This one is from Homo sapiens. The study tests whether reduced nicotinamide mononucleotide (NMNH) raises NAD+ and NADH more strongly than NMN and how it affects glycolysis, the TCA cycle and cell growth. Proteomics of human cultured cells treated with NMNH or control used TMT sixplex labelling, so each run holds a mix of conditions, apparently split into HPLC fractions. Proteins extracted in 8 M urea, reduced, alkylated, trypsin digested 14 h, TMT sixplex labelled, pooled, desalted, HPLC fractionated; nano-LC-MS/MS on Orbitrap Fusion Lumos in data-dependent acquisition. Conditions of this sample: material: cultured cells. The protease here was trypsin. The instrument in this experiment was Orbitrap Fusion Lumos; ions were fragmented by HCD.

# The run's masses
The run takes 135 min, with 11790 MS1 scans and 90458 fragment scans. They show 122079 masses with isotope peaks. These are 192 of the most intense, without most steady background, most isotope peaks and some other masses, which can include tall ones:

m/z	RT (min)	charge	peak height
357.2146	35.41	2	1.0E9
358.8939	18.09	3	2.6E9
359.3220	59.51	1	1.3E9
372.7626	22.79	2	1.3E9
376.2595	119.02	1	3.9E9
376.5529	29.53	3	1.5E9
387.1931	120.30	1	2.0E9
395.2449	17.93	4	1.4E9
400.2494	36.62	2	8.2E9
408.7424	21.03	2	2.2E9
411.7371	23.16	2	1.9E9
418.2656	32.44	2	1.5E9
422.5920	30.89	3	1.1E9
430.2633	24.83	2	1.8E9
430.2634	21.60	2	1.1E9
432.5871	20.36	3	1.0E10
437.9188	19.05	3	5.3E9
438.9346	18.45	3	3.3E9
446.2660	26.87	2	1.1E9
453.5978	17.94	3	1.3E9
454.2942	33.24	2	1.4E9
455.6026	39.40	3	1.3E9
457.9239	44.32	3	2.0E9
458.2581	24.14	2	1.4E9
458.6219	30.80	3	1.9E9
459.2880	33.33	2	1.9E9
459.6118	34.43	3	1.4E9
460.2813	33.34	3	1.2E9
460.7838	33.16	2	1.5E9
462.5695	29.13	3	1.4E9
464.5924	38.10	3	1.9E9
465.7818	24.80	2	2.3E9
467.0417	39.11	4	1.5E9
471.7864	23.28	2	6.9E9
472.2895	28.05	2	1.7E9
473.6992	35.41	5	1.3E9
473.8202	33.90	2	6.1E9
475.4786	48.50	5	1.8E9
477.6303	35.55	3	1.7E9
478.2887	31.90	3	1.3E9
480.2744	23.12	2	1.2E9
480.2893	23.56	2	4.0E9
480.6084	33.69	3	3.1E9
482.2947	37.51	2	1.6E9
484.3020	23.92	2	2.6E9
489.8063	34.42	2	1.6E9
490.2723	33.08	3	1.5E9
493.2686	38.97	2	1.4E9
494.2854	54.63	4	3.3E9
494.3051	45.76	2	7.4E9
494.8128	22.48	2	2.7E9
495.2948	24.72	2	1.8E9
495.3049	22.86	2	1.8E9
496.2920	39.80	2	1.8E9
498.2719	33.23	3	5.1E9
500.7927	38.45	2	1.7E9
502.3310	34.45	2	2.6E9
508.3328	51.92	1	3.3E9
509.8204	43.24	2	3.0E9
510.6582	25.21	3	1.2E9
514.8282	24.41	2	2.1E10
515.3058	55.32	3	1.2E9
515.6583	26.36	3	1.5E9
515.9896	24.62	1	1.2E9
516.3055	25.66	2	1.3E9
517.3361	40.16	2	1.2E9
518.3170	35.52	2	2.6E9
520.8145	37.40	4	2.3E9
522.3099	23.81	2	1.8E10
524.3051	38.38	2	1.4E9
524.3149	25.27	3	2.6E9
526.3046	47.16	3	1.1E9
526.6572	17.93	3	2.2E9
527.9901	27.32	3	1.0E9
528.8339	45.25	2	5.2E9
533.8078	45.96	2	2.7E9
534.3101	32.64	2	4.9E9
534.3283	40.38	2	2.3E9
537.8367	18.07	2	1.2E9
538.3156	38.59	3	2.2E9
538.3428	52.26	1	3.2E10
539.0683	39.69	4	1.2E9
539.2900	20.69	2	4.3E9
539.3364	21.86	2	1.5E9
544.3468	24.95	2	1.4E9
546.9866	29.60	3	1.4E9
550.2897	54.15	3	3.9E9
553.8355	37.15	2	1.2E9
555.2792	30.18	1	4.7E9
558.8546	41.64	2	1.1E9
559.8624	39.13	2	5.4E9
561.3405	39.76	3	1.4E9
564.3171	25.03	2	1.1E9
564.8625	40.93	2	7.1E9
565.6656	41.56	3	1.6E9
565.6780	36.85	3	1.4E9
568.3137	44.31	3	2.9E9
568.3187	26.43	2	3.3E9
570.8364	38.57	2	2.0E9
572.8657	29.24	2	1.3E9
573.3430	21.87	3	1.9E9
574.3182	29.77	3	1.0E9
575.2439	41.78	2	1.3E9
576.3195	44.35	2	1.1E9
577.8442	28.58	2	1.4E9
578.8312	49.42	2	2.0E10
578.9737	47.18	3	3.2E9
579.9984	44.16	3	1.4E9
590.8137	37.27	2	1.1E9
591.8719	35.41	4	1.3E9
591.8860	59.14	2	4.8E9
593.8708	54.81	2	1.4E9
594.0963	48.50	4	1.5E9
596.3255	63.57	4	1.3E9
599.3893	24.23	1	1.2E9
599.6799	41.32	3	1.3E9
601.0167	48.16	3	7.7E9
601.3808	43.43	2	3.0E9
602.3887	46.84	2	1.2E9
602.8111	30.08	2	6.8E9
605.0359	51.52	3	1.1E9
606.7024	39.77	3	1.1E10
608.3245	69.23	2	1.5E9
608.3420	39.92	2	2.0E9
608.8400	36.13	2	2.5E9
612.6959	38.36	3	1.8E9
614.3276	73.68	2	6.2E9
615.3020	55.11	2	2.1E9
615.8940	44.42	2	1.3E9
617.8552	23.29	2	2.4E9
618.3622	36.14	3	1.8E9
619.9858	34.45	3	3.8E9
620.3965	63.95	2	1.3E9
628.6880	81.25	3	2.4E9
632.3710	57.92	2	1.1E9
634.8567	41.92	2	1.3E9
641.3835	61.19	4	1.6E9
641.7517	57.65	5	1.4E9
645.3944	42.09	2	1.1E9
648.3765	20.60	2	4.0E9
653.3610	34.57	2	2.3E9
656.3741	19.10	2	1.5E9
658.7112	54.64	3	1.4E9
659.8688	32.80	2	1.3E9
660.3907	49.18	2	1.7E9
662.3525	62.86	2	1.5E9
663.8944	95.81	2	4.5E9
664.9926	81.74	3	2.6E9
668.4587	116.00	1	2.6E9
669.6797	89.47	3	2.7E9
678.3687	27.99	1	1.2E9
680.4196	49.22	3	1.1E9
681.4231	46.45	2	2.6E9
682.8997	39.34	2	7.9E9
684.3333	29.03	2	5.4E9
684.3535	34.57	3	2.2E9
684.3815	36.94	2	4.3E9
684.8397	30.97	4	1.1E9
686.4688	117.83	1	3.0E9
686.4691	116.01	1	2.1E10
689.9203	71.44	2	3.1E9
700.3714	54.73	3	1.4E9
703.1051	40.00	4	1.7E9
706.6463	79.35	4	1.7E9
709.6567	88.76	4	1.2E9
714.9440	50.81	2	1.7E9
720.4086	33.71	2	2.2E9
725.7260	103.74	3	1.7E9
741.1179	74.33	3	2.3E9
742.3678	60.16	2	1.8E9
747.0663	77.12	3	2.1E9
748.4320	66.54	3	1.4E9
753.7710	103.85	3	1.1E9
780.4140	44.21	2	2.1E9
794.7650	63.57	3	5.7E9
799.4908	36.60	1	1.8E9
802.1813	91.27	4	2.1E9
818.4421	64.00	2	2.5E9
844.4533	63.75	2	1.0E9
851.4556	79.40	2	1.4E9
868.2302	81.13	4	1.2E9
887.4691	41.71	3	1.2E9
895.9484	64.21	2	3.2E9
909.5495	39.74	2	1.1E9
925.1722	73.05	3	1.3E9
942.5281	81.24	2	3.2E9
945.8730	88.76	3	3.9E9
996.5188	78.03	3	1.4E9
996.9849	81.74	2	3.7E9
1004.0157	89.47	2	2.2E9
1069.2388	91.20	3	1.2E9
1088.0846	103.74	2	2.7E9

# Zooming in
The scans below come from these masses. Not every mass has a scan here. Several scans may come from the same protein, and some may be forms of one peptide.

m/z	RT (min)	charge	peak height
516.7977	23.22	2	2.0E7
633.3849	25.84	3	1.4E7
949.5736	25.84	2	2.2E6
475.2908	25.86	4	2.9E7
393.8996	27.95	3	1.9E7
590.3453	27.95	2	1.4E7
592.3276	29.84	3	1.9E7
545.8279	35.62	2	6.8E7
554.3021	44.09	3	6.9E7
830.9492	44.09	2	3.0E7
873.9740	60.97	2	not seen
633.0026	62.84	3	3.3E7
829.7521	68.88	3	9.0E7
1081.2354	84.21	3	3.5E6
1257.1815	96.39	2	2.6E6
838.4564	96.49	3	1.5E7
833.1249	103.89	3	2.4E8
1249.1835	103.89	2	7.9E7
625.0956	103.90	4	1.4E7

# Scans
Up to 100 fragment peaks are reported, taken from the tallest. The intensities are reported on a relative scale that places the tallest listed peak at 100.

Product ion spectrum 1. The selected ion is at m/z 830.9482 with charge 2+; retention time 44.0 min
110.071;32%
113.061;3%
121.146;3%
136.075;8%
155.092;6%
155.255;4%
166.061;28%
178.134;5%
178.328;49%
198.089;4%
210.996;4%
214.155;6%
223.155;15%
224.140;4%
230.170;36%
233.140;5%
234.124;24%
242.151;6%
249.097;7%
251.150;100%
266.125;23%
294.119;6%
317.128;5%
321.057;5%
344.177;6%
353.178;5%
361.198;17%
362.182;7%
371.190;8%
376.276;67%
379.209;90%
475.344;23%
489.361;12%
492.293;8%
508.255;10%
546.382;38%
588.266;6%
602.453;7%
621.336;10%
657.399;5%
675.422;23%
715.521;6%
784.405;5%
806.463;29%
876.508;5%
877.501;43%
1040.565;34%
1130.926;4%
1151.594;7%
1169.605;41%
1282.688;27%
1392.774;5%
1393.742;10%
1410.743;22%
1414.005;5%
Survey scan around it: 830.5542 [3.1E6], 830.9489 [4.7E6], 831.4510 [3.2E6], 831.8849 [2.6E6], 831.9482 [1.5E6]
Leading candidate: IHQIEYAMEAVK[TMT6plex] (0.99)
Source protein: Proteasome subunit alpha type-1 (PSMA1, P25786)
Explained peaks: 110.071 -> immonium H, 136.075 -> immonium Y, 214.155 -> int. QI-CO, 223.155 -> a2+, 230.170 -> intact tag, 233.140 -> b2-H2O+, 242.151 -> int. QI, 251.150 -> b2+, 266.125 -> int. HQ, 361.198 -> b3-H2O+, 362.182 -> b3-NH3+, 371.190 -> int. QIE, 376.276 -> y1+, 379.209 -> b3+, 475.344 -> y2+, 492.293 -> b4+, 508.255 -> int. HQIE, 546.382 -> y3+, 621.336 -> b5+, 675.422 -> y4+, 784.405 -> b6+, 806.463 -> y5+, 877.501 -> y6+, 1040.565 -> y7+, 1151.594 -> y8-H2O+, 1169.605 -> y8+, 1282.688 -> y9+, 1410.743 -> y10+

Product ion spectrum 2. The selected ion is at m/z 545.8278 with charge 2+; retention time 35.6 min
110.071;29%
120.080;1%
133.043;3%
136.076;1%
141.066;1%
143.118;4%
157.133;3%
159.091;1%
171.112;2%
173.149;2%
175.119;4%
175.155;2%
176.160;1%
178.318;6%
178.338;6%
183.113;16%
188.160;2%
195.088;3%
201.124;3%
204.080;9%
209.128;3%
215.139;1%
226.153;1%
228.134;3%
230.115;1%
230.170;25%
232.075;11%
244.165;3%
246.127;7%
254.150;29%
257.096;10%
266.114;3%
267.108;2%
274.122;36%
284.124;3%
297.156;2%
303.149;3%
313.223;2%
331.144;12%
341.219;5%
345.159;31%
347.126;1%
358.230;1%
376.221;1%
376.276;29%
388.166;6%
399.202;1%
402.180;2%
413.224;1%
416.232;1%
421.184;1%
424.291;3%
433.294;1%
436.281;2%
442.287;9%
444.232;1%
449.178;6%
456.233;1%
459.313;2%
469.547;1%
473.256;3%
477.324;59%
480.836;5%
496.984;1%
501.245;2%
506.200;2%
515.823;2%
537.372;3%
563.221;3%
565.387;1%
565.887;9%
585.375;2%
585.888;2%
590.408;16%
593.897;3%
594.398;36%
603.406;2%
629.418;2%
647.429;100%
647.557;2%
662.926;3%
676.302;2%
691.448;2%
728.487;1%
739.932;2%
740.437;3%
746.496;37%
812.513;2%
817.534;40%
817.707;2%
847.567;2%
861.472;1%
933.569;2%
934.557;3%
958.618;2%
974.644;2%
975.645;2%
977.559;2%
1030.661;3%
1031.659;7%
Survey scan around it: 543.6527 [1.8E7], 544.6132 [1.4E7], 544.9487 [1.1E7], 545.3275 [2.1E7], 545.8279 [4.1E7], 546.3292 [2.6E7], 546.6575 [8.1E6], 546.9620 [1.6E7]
Leading candidate: IC[Carbamidomethyl]AVGITK[TMT6plex] (0.99)
Source protein: Exportin-2 (CSE1L, P55060)
Explained peaks: 133.043 -> immonium C(cam), 143.118 -> int. AV-CO, 171.112 -> int. AV, 204.080 -> int. C[Carbamidomethyl]A-CO, 215.139 -> int. IT, 228.134 -> int. AVG, 230.170 -> intact tag, 232.075 -> int. C[Carbamidomethyl]A, 246.127 -> a2+, 274.122 -> b2+, 331.144 -> int. C[Carbamidomethyl]AV, 341.219 -> int. AVGI, 345.159 -> b3+, 376.276 -> y1+, 388.166 -> int. C[Carbamidomethyl]AVG, 416.232 -> a4+, 444.232 -> b4+, 459.313 -> y2-H2O+, 473.256 -> a5+, 477.324 -> y2+, 501.245 -> b5+, 590.408 -> y3+, 629.418 -> y4-H2O+, 647.429 -> y4+, 728.487 -> y5-H2O+, 746.496 -> y5+, 817.534 -> y6+, 977.559 -> y7+

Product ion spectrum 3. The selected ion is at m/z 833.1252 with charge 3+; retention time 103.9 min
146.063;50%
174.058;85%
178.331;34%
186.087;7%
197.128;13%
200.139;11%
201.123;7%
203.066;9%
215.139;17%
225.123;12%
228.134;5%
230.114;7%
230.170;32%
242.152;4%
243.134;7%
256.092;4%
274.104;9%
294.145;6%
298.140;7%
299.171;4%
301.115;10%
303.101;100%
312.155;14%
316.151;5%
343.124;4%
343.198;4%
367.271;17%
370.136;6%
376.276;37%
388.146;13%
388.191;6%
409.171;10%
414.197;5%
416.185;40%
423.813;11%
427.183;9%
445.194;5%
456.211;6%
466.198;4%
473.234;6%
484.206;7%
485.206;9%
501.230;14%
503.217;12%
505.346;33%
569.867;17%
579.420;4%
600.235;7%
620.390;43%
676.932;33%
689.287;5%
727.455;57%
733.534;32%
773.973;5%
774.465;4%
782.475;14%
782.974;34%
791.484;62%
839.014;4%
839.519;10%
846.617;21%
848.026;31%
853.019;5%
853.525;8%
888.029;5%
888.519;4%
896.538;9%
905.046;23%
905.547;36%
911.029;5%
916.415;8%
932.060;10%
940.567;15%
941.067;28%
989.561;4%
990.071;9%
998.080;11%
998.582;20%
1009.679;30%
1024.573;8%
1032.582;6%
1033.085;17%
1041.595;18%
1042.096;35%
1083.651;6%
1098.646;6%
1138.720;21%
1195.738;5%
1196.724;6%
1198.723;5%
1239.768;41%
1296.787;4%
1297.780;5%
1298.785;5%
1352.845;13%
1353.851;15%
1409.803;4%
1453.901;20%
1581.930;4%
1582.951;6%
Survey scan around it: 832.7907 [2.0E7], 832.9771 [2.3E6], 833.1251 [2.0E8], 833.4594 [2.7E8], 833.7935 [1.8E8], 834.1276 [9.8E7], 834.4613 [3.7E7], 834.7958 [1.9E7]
Leading candidate: [Acetyl]-MELSDANLQTLTEYLK[TMT6plex]K[TMT6plex] (0.99)
Source protein: Exportin-2 (CSE1L, P55060)
Explained peaks: 146.063 -> a1+, 174.058 -> b1+, 186.087 -> int. AN, 197.128 -> int. TL-H2O, 200.139 -> int. NL-CO, 201.123 -> int. LS, 203.066 -> int. SD, 215.139 -> int. TL, 225.123 -> int. EL-H2O, 228.134 -> int. NL, 230.114 -> int. QT, 230.170 -> intact tag, 242.152 -> int. LQ, 243.134 -> int. EL, 256.092 -> int. SDA-H2O, 274.104 -> int. SDA, 298.140 -> int. LSD-H2O, 299.171 -> int. ANL, 301.115 -> int. DAN, 303.101 -> b2+, 316.151 -> int. LSD, 343.198 -> int. LQT, 367.271 -> y2++, 376.276 -> y1+, 388.146 -> int. SDAN, 388.191 -> a3+, 414.197 -> int. DANL, 416.185 -> b3+, 423.813 -> y3++, 445.194 -> int. ELSD, 485.206 -> b4-H2O+, 503.217 -> b4+, 505.346 -> y4++, 569.867 -> y5++, 600.235 -> b5-H2O+, 620.390 -> y6++, 676.932 -> y7++, 689.287 -> b6+, 727.455 -> y8++, 733.534 -> y2+, 782.475 -> y9-H2O++, 782.974 -> y9-NH3++, 791.484 -> y9++, 839.014 -> y10-H2O++, 839.519 -> y10-NH3++, 846.617 -> y3+, 848.026 -> y10++, 896.538 -> y11-NH3++, 905.046 -> y11++, 905.547 -> y11++ M+1, 916.415 -> b8+, 932.060 -> y12-NH3++, 940.567 -> y12++, 941.067 -> y12++ M+1, 989.561 -> y13-NH3++, 990.071 -> y13-NH3++ M+1, 998.080 -> y13++, 998.582 -> y13++ M+1, 1009.679 -> y4+, 1032.582 -> y14-H2O++, 1033.085 -> y14-NH3++, 1041.595 -> y14++, 1042.096 -> y14++ M+1, 1138.720 -> y5+, 1239.768 -> y6+, 1352.845 -> y7+, 1353.851 -> y7+ M+1, 1453.901 -> y8+

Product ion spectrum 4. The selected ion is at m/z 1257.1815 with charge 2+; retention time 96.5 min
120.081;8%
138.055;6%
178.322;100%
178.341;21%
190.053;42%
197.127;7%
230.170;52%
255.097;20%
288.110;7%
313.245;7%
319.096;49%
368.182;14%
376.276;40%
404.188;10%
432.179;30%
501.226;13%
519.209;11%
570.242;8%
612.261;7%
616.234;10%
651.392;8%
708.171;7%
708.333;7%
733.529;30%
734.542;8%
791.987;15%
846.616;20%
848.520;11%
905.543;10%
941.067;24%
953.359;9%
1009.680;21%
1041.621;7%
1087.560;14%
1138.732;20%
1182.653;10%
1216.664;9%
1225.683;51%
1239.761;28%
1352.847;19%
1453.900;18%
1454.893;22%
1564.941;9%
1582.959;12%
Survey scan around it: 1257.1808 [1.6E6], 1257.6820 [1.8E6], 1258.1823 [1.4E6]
Against scan 3, the neutral mass is about 15.99 Da heavier. Shared peaks include scan 3's y1+, y2+, y3+, y4+, y5+, y6+, y7+ and y8+. Shifted by that mass: that scan's b1+ to 190.053, b2+ to 319.096, b3+ to 432.179, b4+ to 519.209.
Leading candidate: [Acetyl]-M[Oxidation]ELSDANLQTLTEYLK[TMT6plex]K[TMT6plex] (0.99)
Source protein: Exportin-2 (CSE1L, P55060)
Explained peaks: 190.053 -> b1+, 230.170 -> intact tag, 255.097 -> b2-CH4SO+, 319.096 -> b2+, 368.182 -> b3-CH4SO+, 376.276 -> y1+, 404.188 -> a3+, 432.179 -> b3+, 519.209 -> b4+, 570.242 -> b5-CH4SO+, 616.234 -> b5-H2O+, 733.529 -> y2+, 846.616 -> y3+, 1009.680 -> y4+, 1138.732 -> y5+, 1239.761 -> y6+, 1352.847 -> y7+, 1453.900 -> y8+, 1454.893 -> y8+ M+1, 1564.941 -> y9-NH3+

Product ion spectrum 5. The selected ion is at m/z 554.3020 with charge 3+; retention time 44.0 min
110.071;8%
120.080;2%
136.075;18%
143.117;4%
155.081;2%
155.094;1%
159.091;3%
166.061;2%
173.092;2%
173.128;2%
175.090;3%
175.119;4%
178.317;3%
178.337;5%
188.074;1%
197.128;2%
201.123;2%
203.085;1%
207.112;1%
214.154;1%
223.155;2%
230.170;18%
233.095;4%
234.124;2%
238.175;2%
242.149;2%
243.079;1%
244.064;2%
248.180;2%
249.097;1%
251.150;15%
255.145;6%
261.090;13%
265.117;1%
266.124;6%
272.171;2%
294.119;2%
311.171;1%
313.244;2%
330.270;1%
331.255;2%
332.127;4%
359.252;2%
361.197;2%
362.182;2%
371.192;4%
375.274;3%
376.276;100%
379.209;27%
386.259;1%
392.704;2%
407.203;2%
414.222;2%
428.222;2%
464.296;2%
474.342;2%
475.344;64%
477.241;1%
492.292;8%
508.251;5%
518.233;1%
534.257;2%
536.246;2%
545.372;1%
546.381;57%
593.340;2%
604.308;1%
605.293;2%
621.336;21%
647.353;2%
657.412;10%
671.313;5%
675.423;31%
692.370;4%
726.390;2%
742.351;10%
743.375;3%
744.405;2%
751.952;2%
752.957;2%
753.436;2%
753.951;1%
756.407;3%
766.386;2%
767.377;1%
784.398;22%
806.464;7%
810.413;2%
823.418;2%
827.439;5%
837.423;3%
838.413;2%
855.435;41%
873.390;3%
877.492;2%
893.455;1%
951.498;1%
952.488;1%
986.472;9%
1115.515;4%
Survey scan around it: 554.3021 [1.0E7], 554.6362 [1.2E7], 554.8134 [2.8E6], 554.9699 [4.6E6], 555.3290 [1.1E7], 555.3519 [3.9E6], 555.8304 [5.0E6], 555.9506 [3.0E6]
Same neutral mass as scan 1, in a different charge state and at about the same time. Shared peaks include scan 1's b5+, b6+, y1+, y2+, y3+, y4+, y5+ and y6+.
Leading candidate: IHQIEYAMEAVK[TMT6plex] (0.99)
Source protein: Proteasome subunit alpha type-1 (PSMA1, P25786)
Explained peaks: 110.071 -> immonium H, 136.075 -> immonium Y, 175.090 -> int. AM-CO, 203.085 -> int. AM, 214.154 -> int. QI-CO, 223.155 -> a2+, 230.170 -> intact tag, 233.095 -> int. ME-CO, 238.175 -> y2++, 242.149 -> int. QI, 243.079 -> int. ME-H2O, 251.150 -> b2+, 261.090 -> int. ME, 266.124 -> int. HQ, 311.171 -> b5++, 332.127 -> int. AME, 359.252 -> y1-NH3+, 361.197 -> b3-H2O+, 362.182 -> b3-NH3+, 371.192 -> int. QIE, 376.276 -> y1+, 379.209 -> b3+, 392.704 -> b6++, 428.222 -> b7++, 464.296 -> a4+, 475.344 -> y2+, 492.292 -> b4+, 508.251 -> int. HQIE, 534.257 -> int. QIEY, 546.381 -> y3+, 593.340 -> a5+, 604.308 -> b5-NH3+, 621.336 -> b5+, 657.412 -> y4-H2O+, 675.423 -> y4+, 756.407 -> a6+, 766.386 -> b6-H2O+, 767.377 -> b6-NH3+, 784.398 -> b6+, 806.464 -> y5+, 827.439 -> a7+, 837.423 -> b7-H2O+, 838.413 -> b7-NH3+, 855.435 -> b7+, 877.492 -> y6+, 986.472 -> b8+, 1115.515 -> b9+

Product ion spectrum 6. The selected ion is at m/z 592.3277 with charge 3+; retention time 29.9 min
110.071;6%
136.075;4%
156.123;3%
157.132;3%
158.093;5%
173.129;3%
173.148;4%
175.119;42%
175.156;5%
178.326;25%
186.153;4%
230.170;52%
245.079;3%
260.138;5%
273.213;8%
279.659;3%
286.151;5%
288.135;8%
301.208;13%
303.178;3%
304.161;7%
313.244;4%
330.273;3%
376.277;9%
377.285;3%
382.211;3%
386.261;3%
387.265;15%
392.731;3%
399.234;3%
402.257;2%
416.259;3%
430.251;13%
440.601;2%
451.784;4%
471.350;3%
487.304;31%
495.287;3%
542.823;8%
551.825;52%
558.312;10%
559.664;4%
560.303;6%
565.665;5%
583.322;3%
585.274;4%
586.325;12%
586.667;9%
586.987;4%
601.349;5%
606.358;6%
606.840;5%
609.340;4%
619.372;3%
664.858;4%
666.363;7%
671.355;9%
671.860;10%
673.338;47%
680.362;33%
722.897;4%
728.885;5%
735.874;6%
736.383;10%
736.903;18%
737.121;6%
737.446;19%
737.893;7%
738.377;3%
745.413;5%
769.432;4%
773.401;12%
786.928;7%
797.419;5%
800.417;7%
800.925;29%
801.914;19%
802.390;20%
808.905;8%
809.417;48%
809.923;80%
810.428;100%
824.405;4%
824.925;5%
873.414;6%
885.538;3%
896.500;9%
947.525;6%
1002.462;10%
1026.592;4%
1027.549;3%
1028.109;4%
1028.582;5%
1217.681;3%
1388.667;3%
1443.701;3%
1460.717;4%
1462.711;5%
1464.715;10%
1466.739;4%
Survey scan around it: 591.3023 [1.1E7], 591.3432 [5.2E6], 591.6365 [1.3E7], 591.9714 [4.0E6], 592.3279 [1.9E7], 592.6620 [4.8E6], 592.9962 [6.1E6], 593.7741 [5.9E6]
Leading candidate: [TMT6plex]-AEQDEAEK[TMT6plex]LQR (0.99)
Source protein: Ribosome biogenesis regulatory protein homolog (RRS1, Q15050)
Explained peaks: 158.093 -> y1-NH3+, 175.119 -> y1+, 230.170 -> intact tag, 245.079 -> int. DE, 273.213 -> a1+, 286.151 -> y2-NH3+, 301.208 -> b1+, 303.178 -> y2+, 387.265 -> y4++, 399.234 -> y3-NH3+, 402.257 -> a2+, 416.259 -> y3+, 430.251 -> b2+, 451.784 -> y5++, 471.350 -> int. K[TMT6plex]L, 487.304 -> y6++, 542.823 -> y7-H2O++, 551.825 -> y7++, 558.312 -> b3+, 586.325 -> p-H2O+++, 609.340 -> y8++, 664.858 -> y9-NH3++, 671.355 -> b8-H2O++, 671.860 -> b8-NH3++, 673.338 -> b4+, 680.362 -> b8++, 728.885 -> y10-H2O++, 736.903 -> b9++, 737.893 -> y10++, 800.925 -> b10++, 802.390 -> b5+, 873.414 -> b6+, 885.538 -> y5-NH3+, 1002.462 -> b7+, 1217.681 -> y8+

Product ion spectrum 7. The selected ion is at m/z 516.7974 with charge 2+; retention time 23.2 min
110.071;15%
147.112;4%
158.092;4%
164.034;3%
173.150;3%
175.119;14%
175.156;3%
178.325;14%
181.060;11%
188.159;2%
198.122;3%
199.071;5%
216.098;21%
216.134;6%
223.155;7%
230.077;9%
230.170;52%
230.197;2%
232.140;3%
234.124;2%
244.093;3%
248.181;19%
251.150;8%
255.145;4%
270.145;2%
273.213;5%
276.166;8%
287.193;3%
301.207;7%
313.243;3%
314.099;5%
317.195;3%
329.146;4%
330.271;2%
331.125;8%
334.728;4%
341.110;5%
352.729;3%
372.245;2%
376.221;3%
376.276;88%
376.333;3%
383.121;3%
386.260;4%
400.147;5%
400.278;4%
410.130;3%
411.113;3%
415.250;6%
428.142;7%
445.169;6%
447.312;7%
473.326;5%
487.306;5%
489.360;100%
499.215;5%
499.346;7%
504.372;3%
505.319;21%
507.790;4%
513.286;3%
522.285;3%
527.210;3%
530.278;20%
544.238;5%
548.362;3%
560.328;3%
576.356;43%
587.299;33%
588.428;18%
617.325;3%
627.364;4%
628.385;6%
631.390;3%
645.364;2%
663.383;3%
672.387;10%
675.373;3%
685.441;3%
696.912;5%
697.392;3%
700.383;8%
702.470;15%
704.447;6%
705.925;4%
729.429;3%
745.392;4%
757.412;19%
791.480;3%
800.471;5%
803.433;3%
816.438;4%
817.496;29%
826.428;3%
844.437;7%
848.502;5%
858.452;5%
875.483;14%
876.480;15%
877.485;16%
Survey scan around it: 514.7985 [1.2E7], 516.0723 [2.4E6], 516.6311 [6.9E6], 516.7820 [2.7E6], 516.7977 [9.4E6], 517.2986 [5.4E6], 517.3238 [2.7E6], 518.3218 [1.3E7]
Leading candidate: SQDNVIK[TMT6plex] (0.95)
Source protein: Exportin-2 (CSE1L, P55060)
Explained peaks: 199.071 -> b2-NH3+, 216.098 -> b2+, 230.170 -> intact tag, 314.099 -> b3-NH3+, 329.146 -> int. DNV, 331.125 -> b3+, 376.276 -> y1+, 428.142 -> b4-NH3+, 445.169 -> b4+, 489.360 -> y2+, 507.790 -> p-H2O++, 527.210 -> b5-NH3+, 544.238 -> b5+, 588.428 -> y3+, 685.441 -> y4-NH3+, 702.470 -> y4+, 800.471 -> y5-NH3+, 817.496 -> y5+

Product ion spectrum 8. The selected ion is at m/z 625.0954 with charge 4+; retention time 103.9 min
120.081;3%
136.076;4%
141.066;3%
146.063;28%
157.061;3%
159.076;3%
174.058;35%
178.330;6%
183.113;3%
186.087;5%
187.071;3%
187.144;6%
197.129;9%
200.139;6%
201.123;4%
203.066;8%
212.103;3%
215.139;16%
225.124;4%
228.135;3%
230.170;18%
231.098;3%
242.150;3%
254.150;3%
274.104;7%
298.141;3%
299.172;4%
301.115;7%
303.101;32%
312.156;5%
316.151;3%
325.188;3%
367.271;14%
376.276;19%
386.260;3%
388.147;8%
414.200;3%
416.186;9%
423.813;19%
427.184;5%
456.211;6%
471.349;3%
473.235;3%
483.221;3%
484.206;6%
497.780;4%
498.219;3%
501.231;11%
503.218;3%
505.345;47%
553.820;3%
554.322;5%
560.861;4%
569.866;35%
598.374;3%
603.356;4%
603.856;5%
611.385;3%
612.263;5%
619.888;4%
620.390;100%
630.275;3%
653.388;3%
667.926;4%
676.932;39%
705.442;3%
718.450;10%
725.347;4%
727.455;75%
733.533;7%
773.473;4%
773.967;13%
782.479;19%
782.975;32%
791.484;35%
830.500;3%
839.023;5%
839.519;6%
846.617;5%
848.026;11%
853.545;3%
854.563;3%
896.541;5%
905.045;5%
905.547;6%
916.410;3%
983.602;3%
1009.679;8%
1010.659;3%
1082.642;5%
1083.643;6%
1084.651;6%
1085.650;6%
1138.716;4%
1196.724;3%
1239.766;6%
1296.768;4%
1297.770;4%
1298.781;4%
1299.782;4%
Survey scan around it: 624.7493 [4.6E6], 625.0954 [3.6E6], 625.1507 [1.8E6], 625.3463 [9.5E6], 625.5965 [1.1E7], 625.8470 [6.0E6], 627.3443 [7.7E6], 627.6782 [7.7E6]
Same neutral mass as scan 3, at another charge and at about the same time. Shared peaks include scan 3's y5++, y6+, y6++, y7++, y8++, y9++, y10++ and y11++.
Leading candidate: [Acetyl]-MELSDANLQTLTEYLK[TMT6plex]K[TMT6plex] (0.99)
Source protein: Exportin-2 (CSE1L, P55060)
Explained peaks: 136.076 -> immonium Y, 146.063 -> a1+, 159.076 -> int. DA-CO, 174.058 -> b1+, 183.113 -> int. LS-H2O, 186.087 -> int. AN, 187.071 -> int. DA, 187.144 -> int. TL-CO, 197.129 -> int. TL-H2O, 200.139 -> int. NL-CO, 201.123 -> int. LS, 203.066 -> int. SD, 215.139 -> int. TL, 228.135 -> int. NL, 230.170 -> intact tag, 231.098 -> int. TE, 242.150 -> int. LQ, 274.104 -> int. SDA, 298.141 -> int. LSD-H2O, 299.172 -> int. ANL, 301.115 -> int. DAN, 303.101 -> b2+, 316.151 -> int. LSD, 367.271 -> y2++, 376.276 -> y1+, 388.147 -> int. SDAN, 414.200 -> int. DANL, 416.186 -> b3+, 423.813 -> y3++, 471.349 -> int. LK[TMT6plex], 503.218 -> b4+, 505.345 -> y4++, 560.861 -> y5-H2O++, 569.866 -> y5++, 611.385 -> y6-H2O++, 620.390 -> y6++, 667.926 -> y7-H2O++, 676.932 -> y7++, 718.450 -> y8-H2O++, 727.455 -> y8++, 733.533 -> y2+, 782.479 -> y9-H2O++, 782.975 -> y9-NH3++, 791.484 -> y9++, 839.023 -> y10-H2O++, 839.519 -> y10-NH3++, 846.617 -> y3+, 848.026 -> y10++, 896.541 -> y11-NH3++, 905.045 -> y11++, 905.547 -> y11++ M+1, 916.410 -> b8+, 1009.679 -> y4+, 1138.716 -> y5+, 1239.766 -> y6+

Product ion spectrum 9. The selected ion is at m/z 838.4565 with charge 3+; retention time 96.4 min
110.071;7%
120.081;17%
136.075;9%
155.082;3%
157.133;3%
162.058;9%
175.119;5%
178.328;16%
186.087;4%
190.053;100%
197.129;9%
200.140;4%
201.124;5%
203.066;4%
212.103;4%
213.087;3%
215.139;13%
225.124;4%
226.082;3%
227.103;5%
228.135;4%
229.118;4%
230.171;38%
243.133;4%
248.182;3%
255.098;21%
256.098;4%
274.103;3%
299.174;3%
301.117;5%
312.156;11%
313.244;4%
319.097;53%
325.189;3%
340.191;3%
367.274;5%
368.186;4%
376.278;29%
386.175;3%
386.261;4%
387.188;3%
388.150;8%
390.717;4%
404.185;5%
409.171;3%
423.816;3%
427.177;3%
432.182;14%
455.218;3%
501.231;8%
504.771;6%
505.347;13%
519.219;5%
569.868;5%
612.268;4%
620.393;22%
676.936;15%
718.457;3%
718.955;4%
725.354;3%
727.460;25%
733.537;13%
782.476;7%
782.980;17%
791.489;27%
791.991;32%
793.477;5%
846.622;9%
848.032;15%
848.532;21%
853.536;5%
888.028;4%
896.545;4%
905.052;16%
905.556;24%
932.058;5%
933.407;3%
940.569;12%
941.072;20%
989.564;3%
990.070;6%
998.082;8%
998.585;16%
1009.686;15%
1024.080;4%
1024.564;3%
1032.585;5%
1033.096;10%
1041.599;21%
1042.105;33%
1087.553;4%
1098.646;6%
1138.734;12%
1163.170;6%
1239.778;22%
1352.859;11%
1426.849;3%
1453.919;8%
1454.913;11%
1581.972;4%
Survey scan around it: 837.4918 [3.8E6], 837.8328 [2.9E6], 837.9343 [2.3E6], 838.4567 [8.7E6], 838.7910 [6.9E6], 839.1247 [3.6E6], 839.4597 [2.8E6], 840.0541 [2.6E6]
The same neutral mass as scan 4, in a different charge state and at about the same time. Recurring here: that scan's y1+, y2+, y3+, y4+, y5+, y6+, y7+ and y8+.
Leading candidate: [Acetyl]-M[Oxidation]ELSDANLQTLTEYLK[TMT6plex]K[TMT6plex] (0.99)
Source protein: Exportin-2 (CSE1L, P55060)
Explained peaks: 136.075 -> immonium Y, 162.058 -> a1+, 186.087 -> int. AN, 190.053 -> b1+, 197.129 -> int. TL-H2O, 200.140 -> int. NL-CO, 201.124 -> int. LS, 203.066 -> int. SD, 215.139 -> int. TL, 225.124 -> int. EL-H2O, 228.135 -> int. NL, 230.171 -> intact tag, 243.133 -> int. EL, 255.098 -> b2-CH4SO+, 274.103 -> int. SDA, 299.174 -> int. ANL, 301.117 -> int. DAN, 319.097 -> b2+, 367.274 -> y2++, 368.186 -> b3-CH4SO+, 376.278 -> y1+, 387.188 -> int. LSDA, 388.150 -> int. SDAN, 404.185 -> a3+, 423.816 -> y3++, 432.182 -> b3+, 455.218 -> b4-CH4SO+, 505.347 -> y4++, 519.219 -> b4+, 569.868 -> y5++, 620.393 -> y6++, 676.936 -> y7++, 718.457 -> y8-H2O++, 718.955 -> y8-H2O++ M+1, 727.460 -> y8++, 733.537 -> y2+, 782.980 -> y9-NH3++, 791.489 -> y9++, 791.991 -> y9++ M+1, 846.622 -> y3+, 848.032 -> y10++, 848.532 -> y10++ M+1, 896.545 -> y11-NH3++, 905.052 -> y11++, 905.556 -> y11++ M+1, 932.058 -> y12-NH3++, 940.569 -> y12++, 941.072 -> y12++ M+1, 989.564 -> y13-NH3++, 990.070 -> y13-NH3++ M+1, 998.082 -> y13++, 998.585 -> y13++ M+1, 1009.686 -> y4+, 1033.096 -> y14-NH3++, 1041.599 -> y14++, 1042.105 -> y14++ M+1, 1138.734 -> y5+, 1239.778 -> y6+, 1352.859 -> y7+, 1453.919 -> y8+, 1454.913 -> y8+ M+1, 1581.972 -> y9+

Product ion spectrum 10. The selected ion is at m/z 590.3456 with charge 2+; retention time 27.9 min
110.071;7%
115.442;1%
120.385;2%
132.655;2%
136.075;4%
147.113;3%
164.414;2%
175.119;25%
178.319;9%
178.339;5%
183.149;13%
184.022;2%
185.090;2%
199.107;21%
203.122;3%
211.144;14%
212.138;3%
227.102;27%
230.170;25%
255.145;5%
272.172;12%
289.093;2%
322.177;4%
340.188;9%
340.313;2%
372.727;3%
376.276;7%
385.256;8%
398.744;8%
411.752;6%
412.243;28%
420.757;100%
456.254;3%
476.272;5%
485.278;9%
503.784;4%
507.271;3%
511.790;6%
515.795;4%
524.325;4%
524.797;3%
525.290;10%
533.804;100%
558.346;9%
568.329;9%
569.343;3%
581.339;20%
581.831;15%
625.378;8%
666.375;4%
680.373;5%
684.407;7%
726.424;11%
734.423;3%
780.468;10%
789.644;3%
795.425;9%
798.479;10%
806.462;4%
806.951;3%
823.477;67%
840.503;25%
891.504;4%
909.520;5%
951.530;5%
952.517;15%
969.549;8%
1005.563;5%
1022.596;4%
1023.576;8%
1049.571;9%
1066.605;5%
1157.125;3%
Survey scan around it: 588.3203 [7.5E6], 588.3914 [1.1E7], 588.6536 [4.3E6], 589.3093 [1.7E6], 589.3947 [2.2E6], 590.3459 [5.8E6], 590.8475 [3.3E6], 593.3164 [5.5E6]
Leading candidate: LPEPTTRLPR (0.99)
Source protein: Ribosome biogenesis regulatory protein homolog (RRS1, Q15050)
Explained peaks: 175.119 -> y1+, 183.149 -> a2+, 199.107 -> int. PT, 211.144 -> b2+, 227.102 -> int. PE, 255.145 -> y2-NH3+, 272.172 -> y2+, 322.177 -> b3-H2O+, 340.188 -> b3+, 385.256 -> y3+, 411.752 -> y7-H2O++, 412.243 -> y7-NH3++, 420.757 -> y7++, 456.254 -> int. PTTR, 476.272 -> y8-H2O++, 485.278 -> y8++, 524.325 -> y4-NH3+, 524.797 -> y9-H2O++, 525.290 -> y9-NH3++, 533.804 -> y9++, 569.343 -> int. PTTRL, 581.339 -> p-H2O++, 581.831 -> p-NH3++, 625.378 -> y5-NH3+, 726.424 -> y6-NH3+, 823.477 -> y7-NH3+, 840.503 -> y7+, 951.530 -> y8-H2O+, 952.517 -> y8-NH3+, 969.549 -> y8+, 1005.563 -> b9+, 1049.571 -> y9-NH3+, 1066.605 -> y9+

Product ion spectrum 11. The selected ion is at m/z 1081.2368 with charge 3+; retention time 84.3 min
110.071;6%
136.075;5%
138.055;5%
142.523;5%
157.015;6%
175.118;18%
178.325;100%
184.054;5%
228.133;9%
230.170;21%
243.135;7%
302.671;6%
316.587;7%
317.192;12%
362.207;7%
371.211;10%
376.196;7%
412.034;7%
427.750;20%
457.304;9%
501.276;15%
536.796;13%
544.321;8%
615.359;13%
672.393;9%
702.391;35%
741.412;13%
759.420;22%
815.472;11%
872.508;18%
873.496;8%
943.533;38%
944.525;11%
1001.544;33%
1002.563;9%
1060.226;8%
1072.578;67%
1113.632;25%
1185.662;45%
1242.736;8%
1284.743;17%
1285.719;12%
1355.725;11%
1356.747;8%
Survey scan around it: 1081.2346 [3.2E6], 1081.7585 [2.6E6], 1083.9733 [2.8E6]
Leading candidate: [TMT6plex]-VQNTSLEAIVQNASSDNQGIQLSAVQAAR (0.99)
Source protein: Importin subunit alpha-3 (KPNA4, O00629)
Explained peaks: 175.118 -> y1+, 228.133 -> int. VQ, 230.170 -> intact tag, 243.135 -> int. LE, 317.192 -> y3+, 457.304 -> b2+, 544.321 -> y5+, 615.359 -> y6+, 672.393 -> b4+, 702.391 -> y7+, 741.412 -> b5-H2O+, 759.420 -> b5+, 815.472 -> y8+, 872.508 -> b6+, 943.533 -> y9+, 1001.544 -> b7+, 1072.578 -> b8+, 1113.632 -> y11+, 1185.662 -> b9+, 1284.743 -> b10+, 1355.725 -> y13+

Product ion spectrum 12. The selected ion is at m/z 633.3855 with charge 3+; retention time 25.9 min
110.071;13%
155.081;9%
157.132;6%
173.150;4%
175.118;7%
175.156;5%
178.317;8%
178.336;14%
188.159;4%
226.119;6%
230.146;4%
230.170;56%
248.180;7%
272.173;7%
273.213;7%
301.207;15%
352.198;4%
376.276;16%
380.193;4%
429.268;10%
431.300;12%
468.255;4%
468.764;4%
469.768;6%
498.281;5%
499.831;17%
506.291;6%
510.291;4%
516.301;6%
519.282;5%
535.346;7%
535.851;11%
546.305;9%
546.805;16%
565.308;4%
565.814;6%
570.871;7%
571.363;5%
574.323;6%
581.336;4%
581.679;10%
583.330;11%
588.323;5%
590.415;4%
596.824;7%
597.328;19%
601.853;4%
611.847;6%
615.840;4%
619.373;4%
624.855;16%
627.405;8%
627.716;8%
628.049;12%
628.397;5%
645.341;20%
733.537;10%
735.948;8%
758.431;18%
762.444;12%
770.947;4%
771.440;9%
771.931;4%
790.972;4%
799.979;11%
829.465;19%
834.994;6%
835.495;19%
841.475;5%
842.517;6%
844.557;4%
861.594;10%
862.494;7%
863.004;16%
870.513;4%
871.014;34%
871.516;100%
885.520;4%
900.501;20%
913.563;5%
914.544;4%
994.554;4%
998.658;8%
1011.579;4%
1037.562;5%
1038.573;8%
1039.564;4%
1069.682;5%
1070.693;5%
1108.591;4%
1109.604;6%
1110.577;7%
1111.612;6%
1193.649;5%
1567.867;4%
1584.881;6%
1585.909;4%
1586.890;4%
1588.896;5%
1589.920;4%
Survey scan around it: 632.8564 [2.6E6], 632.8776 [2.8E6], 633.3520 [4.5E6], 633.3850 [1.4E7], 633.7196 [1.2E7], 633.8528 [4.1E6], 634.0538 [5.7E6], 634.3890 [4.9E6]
Leading candidate: [TMT6plex]-AQSELAAHQK[TMT6plex]K[TMT6plex] (0.99)
Source protein: Proteasome subunit alpha type-1 (PSMA1, P25786)
Explained peaks: 110.071 -> immonium H, 230.170 -> intact tag, 273.213 -> a1+, 301.207 -> b1+, 376.276 -> y1+, 429.268 -> b2+, 431.300 -> y3++, 498.281 -> b3-H2O+, 499.831 -> y4++, 516.301 -> b3+, 519.282 -> b8++, 535.346 -> y5++, 570.871 -> y6++, 627.405 -> y7++, 627.716 -> p-NH3+++, 628.049 -> p-NH3+++ M+1, 645.341 -> b4+, 733.537 -> y2+, 758.431 -> b5+, 790.972 -> y10-NH3++, 829.465 -> b6+, 844.557 -> y3-NH3+, 861.594 -> y3+, 900.501 -> b7+, 998.658 -> y4+, 1037.562 -> b8+, 1069.682 -> y5+, 1070.693 -> y5+ M+1

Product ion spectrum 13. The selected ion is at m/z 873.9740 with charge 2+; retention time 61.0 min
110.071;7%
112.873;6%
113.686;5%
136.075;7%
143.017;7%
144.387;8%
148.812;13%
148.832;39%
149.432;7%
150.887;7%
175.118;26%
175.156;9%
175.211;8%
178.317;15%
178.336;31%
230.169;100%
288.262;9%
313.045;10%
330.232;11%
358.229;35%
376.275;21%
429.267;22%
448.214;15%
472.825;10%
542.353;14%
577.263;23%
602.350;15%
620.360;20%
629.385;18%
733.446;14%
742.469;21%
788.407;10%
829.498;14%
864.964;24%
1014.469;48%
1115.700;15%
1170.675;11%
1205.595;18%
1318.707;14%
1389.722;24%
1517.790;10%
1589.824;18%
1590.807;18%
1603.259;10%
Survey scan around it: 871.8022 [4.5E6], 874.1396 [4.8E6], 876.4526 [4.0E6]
Leading candidate: [TMT6plex]-QAISLSLVEEGSER (0.99)
Source protein: Tight junction-associated protein 1 (TJAP1, Q5JTD0)
Explained peaks: 175.118 -> y1+, 230.169 -> intact tag, 330.232 -> a1+, 358.229 -> b1+, 429.267 -> b2+, 448.214 -> y4+, 542.353 -> b3+, 577.263 -> y5+, 629.385 -> b4+, 742.469 -> b5+, 829.498 -> b6+, 864.964 -> p-H2O++, 1170.675 -> b9+, 1205.595 -> y11+, 1318.707 -> y12+, 1389.722 -> y13+

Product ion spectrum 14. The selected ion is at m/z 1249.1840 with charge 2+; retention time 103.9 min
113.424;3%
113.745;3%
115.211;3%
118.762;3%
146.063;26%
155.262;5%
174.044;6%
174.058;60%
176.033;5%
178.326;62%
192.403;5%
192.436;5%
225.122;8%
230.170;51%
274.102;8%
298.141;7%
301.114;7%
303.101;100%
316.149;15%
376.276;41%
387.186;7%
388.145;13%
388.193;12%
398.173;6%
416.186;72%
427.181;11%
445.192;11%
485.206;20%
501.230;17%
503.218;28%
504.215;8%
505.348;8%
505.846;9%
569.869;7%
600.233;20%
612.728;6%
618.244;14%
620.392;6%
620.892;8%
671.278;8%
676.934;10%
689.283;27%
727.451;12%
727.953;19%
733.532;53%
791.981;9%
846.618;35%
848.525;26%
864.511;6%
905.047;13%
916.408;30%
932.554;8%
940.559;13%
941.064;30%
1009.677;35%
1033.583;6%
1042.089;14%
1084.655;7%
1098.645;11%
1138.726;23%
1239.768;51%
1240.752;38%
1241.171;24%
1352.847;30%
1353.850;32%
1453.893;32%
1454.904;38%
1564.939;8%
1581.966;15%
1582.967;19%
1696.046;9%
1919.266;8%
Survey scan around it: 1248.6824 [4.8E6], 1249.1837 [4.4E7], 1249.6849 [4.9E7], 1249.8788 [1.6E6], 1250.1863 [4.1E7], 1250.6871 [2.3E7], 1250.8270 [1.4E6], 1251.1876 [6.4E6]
Same neutral mass as scan 3, in a different charge state and at about the same time. Shared peaks include that scan's y4+, y5+, y6+, y7+, y8+, y8++, y11++ and y12++.
Leading candidate: [Acetyl]-MELSDANLQTLTEYLK[TMT6plex]K[TMT6plex] (0.99)
Source protein: Exportin-2 (CSE1L, P55060)
Explained peaks: 146.063 -> a1+, 174.058 -> b1+, 230.170 -> intact tag, 274.102 -> int. SDA, 298.141 -> int. LSD-H2O, 301.114 -> int. DAN, 303.101 -> b2+, 316.149 -> int. LSD, 376.276 -> y1+, 387.186 -> int. LSDA, 388.145 -> int. SDAN, 388.193 -> a3+, 398.173 -> b3-H2O+, 416.186 -> b3+, 445.192 -> int. ELSD, 485.206 -> b4-H2O+, 503.218 -> b4+, 600.233 -> b5-H2O+, 618.244 -> b5+, 671.278 -> b6-H2O+, 689.283 -> b6+, 727.451 -> y8++, 727.953 -> y8++ M+1, 733.532 -> y2+, 846.618 -> y3+, 905.047 -> y11++, 916.408 -> b8+, 940.559 -> y12++, 1009.677 -> y4+, 1138.726 -> y5+, 1239.768 -> y6+, 1352.847 -> y7+, 1353.850 -> y7+ M+1, 1453.893 -> y8+, 1454.904 -> y8+ M+1, 1564.939 -> y9-NH3+, 1581.966 -> y9+, 1582.967 -> y9+ M+1

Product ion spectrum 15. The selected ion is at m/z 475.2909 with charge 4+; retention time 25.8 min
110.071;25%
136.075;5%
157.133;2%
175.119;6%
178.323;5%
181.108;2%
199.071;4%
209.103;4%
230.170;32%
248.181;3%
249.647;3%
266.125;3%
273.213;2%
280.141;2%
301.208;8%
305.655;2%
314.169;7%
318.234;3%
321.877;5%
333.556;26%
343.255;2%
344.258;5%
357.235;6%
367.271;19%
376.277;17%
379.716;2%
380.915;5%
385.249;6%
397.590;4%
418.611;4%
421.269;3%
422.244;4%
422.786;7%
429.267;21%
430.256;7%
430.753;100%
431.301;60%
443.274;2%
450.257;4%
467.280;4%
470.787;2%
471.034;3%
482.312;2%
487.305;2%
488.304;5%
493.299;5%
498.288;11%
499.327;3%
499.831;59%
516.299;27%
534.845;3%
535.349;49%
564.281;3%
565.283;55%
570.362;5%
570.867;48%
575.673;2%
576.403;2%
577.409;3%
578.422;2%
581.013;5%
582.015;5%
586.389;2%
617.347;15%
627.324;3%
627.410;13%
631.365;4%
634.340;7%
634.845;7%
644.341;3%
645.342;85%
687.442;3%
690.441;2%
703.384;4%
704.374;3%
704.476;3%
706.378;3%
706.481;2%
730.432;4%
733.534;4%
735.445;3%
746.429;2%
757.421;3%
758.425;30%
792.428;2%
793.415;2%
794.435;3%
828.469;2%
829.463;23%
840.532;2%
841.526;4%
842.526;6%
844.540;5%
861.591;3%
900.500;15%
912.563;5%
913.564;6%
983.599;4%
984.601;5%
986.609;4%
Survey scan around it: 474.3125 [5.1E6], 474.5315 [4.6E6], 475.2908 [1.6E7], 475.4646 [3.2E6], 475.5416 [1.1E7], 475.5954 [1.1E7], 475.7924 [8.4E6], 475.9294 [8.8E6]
The same neutral mass as scan 12, in a different charge state and at about the same time. The peaks in common include that scan's y1+, y2+, y3+, y3++, y4++, y5++, y6++ and y7++.
Leading candidate: [TMT6plex]-AQSELAAHQK[TMT6plex]K[TMT6plex] (0.99)
Source protein: Proteasome subunit alpha type-1 (PSMA1, P25786)
Explained peaks: 110.071 -> immonium H, 181.108 -> int. AH-CO, 209.103 -> int. AH, 230.170 -> intact tag, 266.125 -> int. HQ, 273.213 -> a1+, 280.141 -> int. AAH, 301.208 -> b1+, 314.169 -> int. ELA, 333.556 -> y4+++, 357.235 -> y5+++, 367.271 -> y2++, 376.277 -> y1+, 380.915 -> y6+++, 418.611 -> y7+++, 422.786 -> y3-NH3++, 429.267 -> b2+, 431.301 -> y3++, 470.787 -> p-H2O++++, 471.034 -> p-NH3++++, 488.304 -> a3+, 498.288 -> b3-H2O+, 499.831 -> y4++, 516.299 -> b3+, 535.349 -> y5++, 570.867 -> y6++, 617.347 -> a4+, 627.410 -> y7++, 645.342 -> b4+, 730.432 -> a5+, 733.534 -> y2+, 735.445 -> y9++, 758.425 -> b5+, 829.463 -> b6+, 861.591 -> y3+, 900.500 -> b7+

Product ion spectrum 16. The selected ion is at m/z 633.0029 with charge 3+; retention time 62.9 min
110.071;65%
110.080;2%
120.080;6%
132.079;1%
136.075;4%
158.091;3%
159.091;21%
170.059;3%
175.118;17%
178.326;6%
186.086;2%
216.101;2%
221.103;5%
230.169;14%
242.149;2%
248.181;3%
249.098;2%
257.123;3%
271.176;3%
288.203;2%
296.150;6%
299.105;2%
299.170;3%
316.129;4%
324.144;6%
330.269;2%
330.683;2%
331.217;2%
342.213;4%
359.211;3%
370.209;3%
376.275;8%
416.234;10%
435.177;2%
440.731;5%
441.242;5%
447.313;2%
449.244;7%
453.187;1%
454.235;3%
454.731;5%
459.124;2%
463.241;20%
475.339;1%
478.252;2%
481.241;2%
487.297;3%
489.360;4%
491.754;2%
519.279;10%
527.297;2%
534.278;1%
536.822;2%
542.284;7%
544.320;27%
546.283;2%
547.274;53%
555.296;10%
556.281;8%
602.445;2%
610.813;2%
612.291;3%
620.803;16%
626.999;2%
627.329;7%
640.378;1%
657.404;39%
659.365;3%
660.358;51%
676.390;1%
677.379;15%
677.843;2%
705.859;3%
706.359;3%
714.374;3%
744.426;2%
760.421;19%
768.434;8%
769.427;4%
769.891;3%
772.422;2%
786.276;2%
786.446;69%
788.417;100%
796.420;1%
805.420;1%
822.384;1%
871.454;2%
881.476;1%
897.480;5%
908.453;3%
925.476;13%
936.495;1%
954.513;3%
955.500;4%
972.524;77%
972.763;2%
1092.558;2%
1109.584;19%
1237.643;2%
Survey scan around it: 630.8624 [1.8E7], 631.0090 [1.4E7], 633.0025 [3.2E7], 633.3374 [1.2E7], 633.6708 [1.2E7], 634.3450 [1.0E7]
Leading candidate: [TMT6plex]-EGMLQHWELGQALR (0.99)
Source protein: Lysosomal acid phosphatase (ACP2, P11117)
Explained peaks: 110.071 -> immonium H, 158.091 -> y1-NH3+, 159.091 -> immonium W, 175.118 -> y1+, 186.086 -> int. GQ, 230.169 -> intact tag, 242.149 -> int. LQ, 257.123 -> int. GQA, 271.176 -> y2-NH3+, 288.203 -> y2+, 296.150 -> int. HW-CO, 299.170 -> int. LGQ, 316.129 -> int. WE, 324.144 -> int. HW, 331.217 -> a1+, 342.213 -> y3-NH3+, 359.211 -> b1+, 370.209 -> int. LGQA, 416.234 -> b2+, 435.177 -> int. HWE-H2O, 453.187 -> int. HWE, 454.235 -> b6-H2O++, 454.731 -> b6-NH3++, 463.241 -> b6++, 478.252 -> y8-NH3++, 487.297 -> y4+, 519.279 -> a3+, 527.297 -> y5-NH3+, 544.320 -> y5+, 547.274 -> b3+, 555.296 -> y9++, 556.281 -> b7++, 610.813 -> y10-NH3++, 612.291 -> b8-NH3++, 620.803 -> b8++, 626.999 -> p-H2O+++, 627.329 -> p-NH3+++, 640.378 -> y6-NH3+, 657.404 -> y6+, 660.358 -> b4+, 705.859 -> b10++, 706.359 -> b10++ M+1, 760.421 -> a5+, 768.434 -> y7-H2O+, 769.427 -> y7-NH3+, 769.891 -> b11++, 786.446 -> y7+, 788.417 -> b5+, 897.480 -> a6+, 908.453 -> b6-NH3+, 925.476 -> b6+, 954.513 -> y8-H2O+, 955.500 -> y8-NH3+, 972.524 -> y8+, 1092.558 -> y9-NH3+, 1109.584 -> y9+, 1237.643 -> y10+

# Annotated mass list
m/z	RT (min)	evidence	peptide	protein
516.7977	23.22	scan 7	SQDNVIK[TMT6plex]	CSE1L
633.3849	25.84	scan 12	[TMT6plex]-AQSELAAHQK[TMT6plex]K[TMT6plex]	PSMA1
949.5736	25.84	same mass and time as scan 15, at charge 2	[TMT6plex]-AQSELAAHQK[TMT6plex]K[TMT6plex]	PSMA1
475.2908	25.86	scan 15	[TMT6plex]-AQSELAAHQK[TMT6plex]K[TMT6plex]	PSMA1
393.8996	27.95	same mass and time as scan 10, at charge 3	LPEPTTRLPR	RRS1
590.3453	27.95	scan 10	LPEPTTRLPR	RRS1
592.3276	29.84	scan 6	[TMT6plex]-AEQDEAEK[TMT6plex]LQR	RRS1
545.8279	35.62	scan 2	IC[Carbamidomethyl]AVGITK[TMT6plex]	CSE1L
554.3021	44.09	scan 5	IHQIEYAMEAVK[TMT6plex]	PSMA1
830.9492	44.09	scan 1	IHQIEYAMEAVK[TMT6plex]	PSMA1
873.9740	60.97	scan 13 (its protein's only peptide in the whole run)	[TMT6plex]-QAISLSLVEEGSER	TJAP1 (rests on one peptide)
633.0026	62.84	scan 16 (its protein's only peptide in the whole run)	[TMT6plex]-EGMLQHWELGQALR	ACP2 (rests on one peptide)
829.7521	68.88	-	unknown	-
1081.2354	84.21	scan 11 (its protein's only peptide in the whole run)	[TMT6plex]-VQNTSLEAIVQNASSDNQGIQLSAVQAAR	KPNA4 (rests on one peptide)
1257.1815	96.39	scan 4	[Acetyl]-M[Oxidation]ELSDANLQTLTEYLK[TMT6plex]K[TMT6plex]	CSE1L
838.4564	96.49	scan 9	[Acetyl]-M[Oxidation]ELSDANLQTLTEYLK[TMT6plex]K[TMT6plex]	CSE1L
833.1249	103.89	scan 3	[Acetyl]-MELSDANLQTLTEYLK[TMT6plex]K[TMT6plex]	CSE1L
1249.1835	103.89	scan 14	[Acetyl]-MELSDANLQTLTEYLK[TMT6plex]K[TMT6plex]	CSE1L
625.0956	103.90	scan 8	[Acetyl]-MELSDANLQTLTEYLK[TMT6plex]K[TMT6plex]	CSE1L

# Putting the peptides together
- Scans 1, 5, 12 and 15: 2 peptides of Proteasome subunit alpha type-1 (PSMA1, P25786). These scans cover residues 19-30 and 52-62 of its 263 residues.
- Scans 2, 3, 4, 7, 8, 9 and 14: 3 peptides of Exportin-2 (CSE1L, P55060). These scans cover residues 1-17, 53-59 and 841-848 of its 971 residues.
- Scans 6 and 10: 2 peptides of Ribosome biogenesis regulatory protein homolog (RRS1, Q15050). These scans cover residues 13-23 and 92-101 of its 365 residues.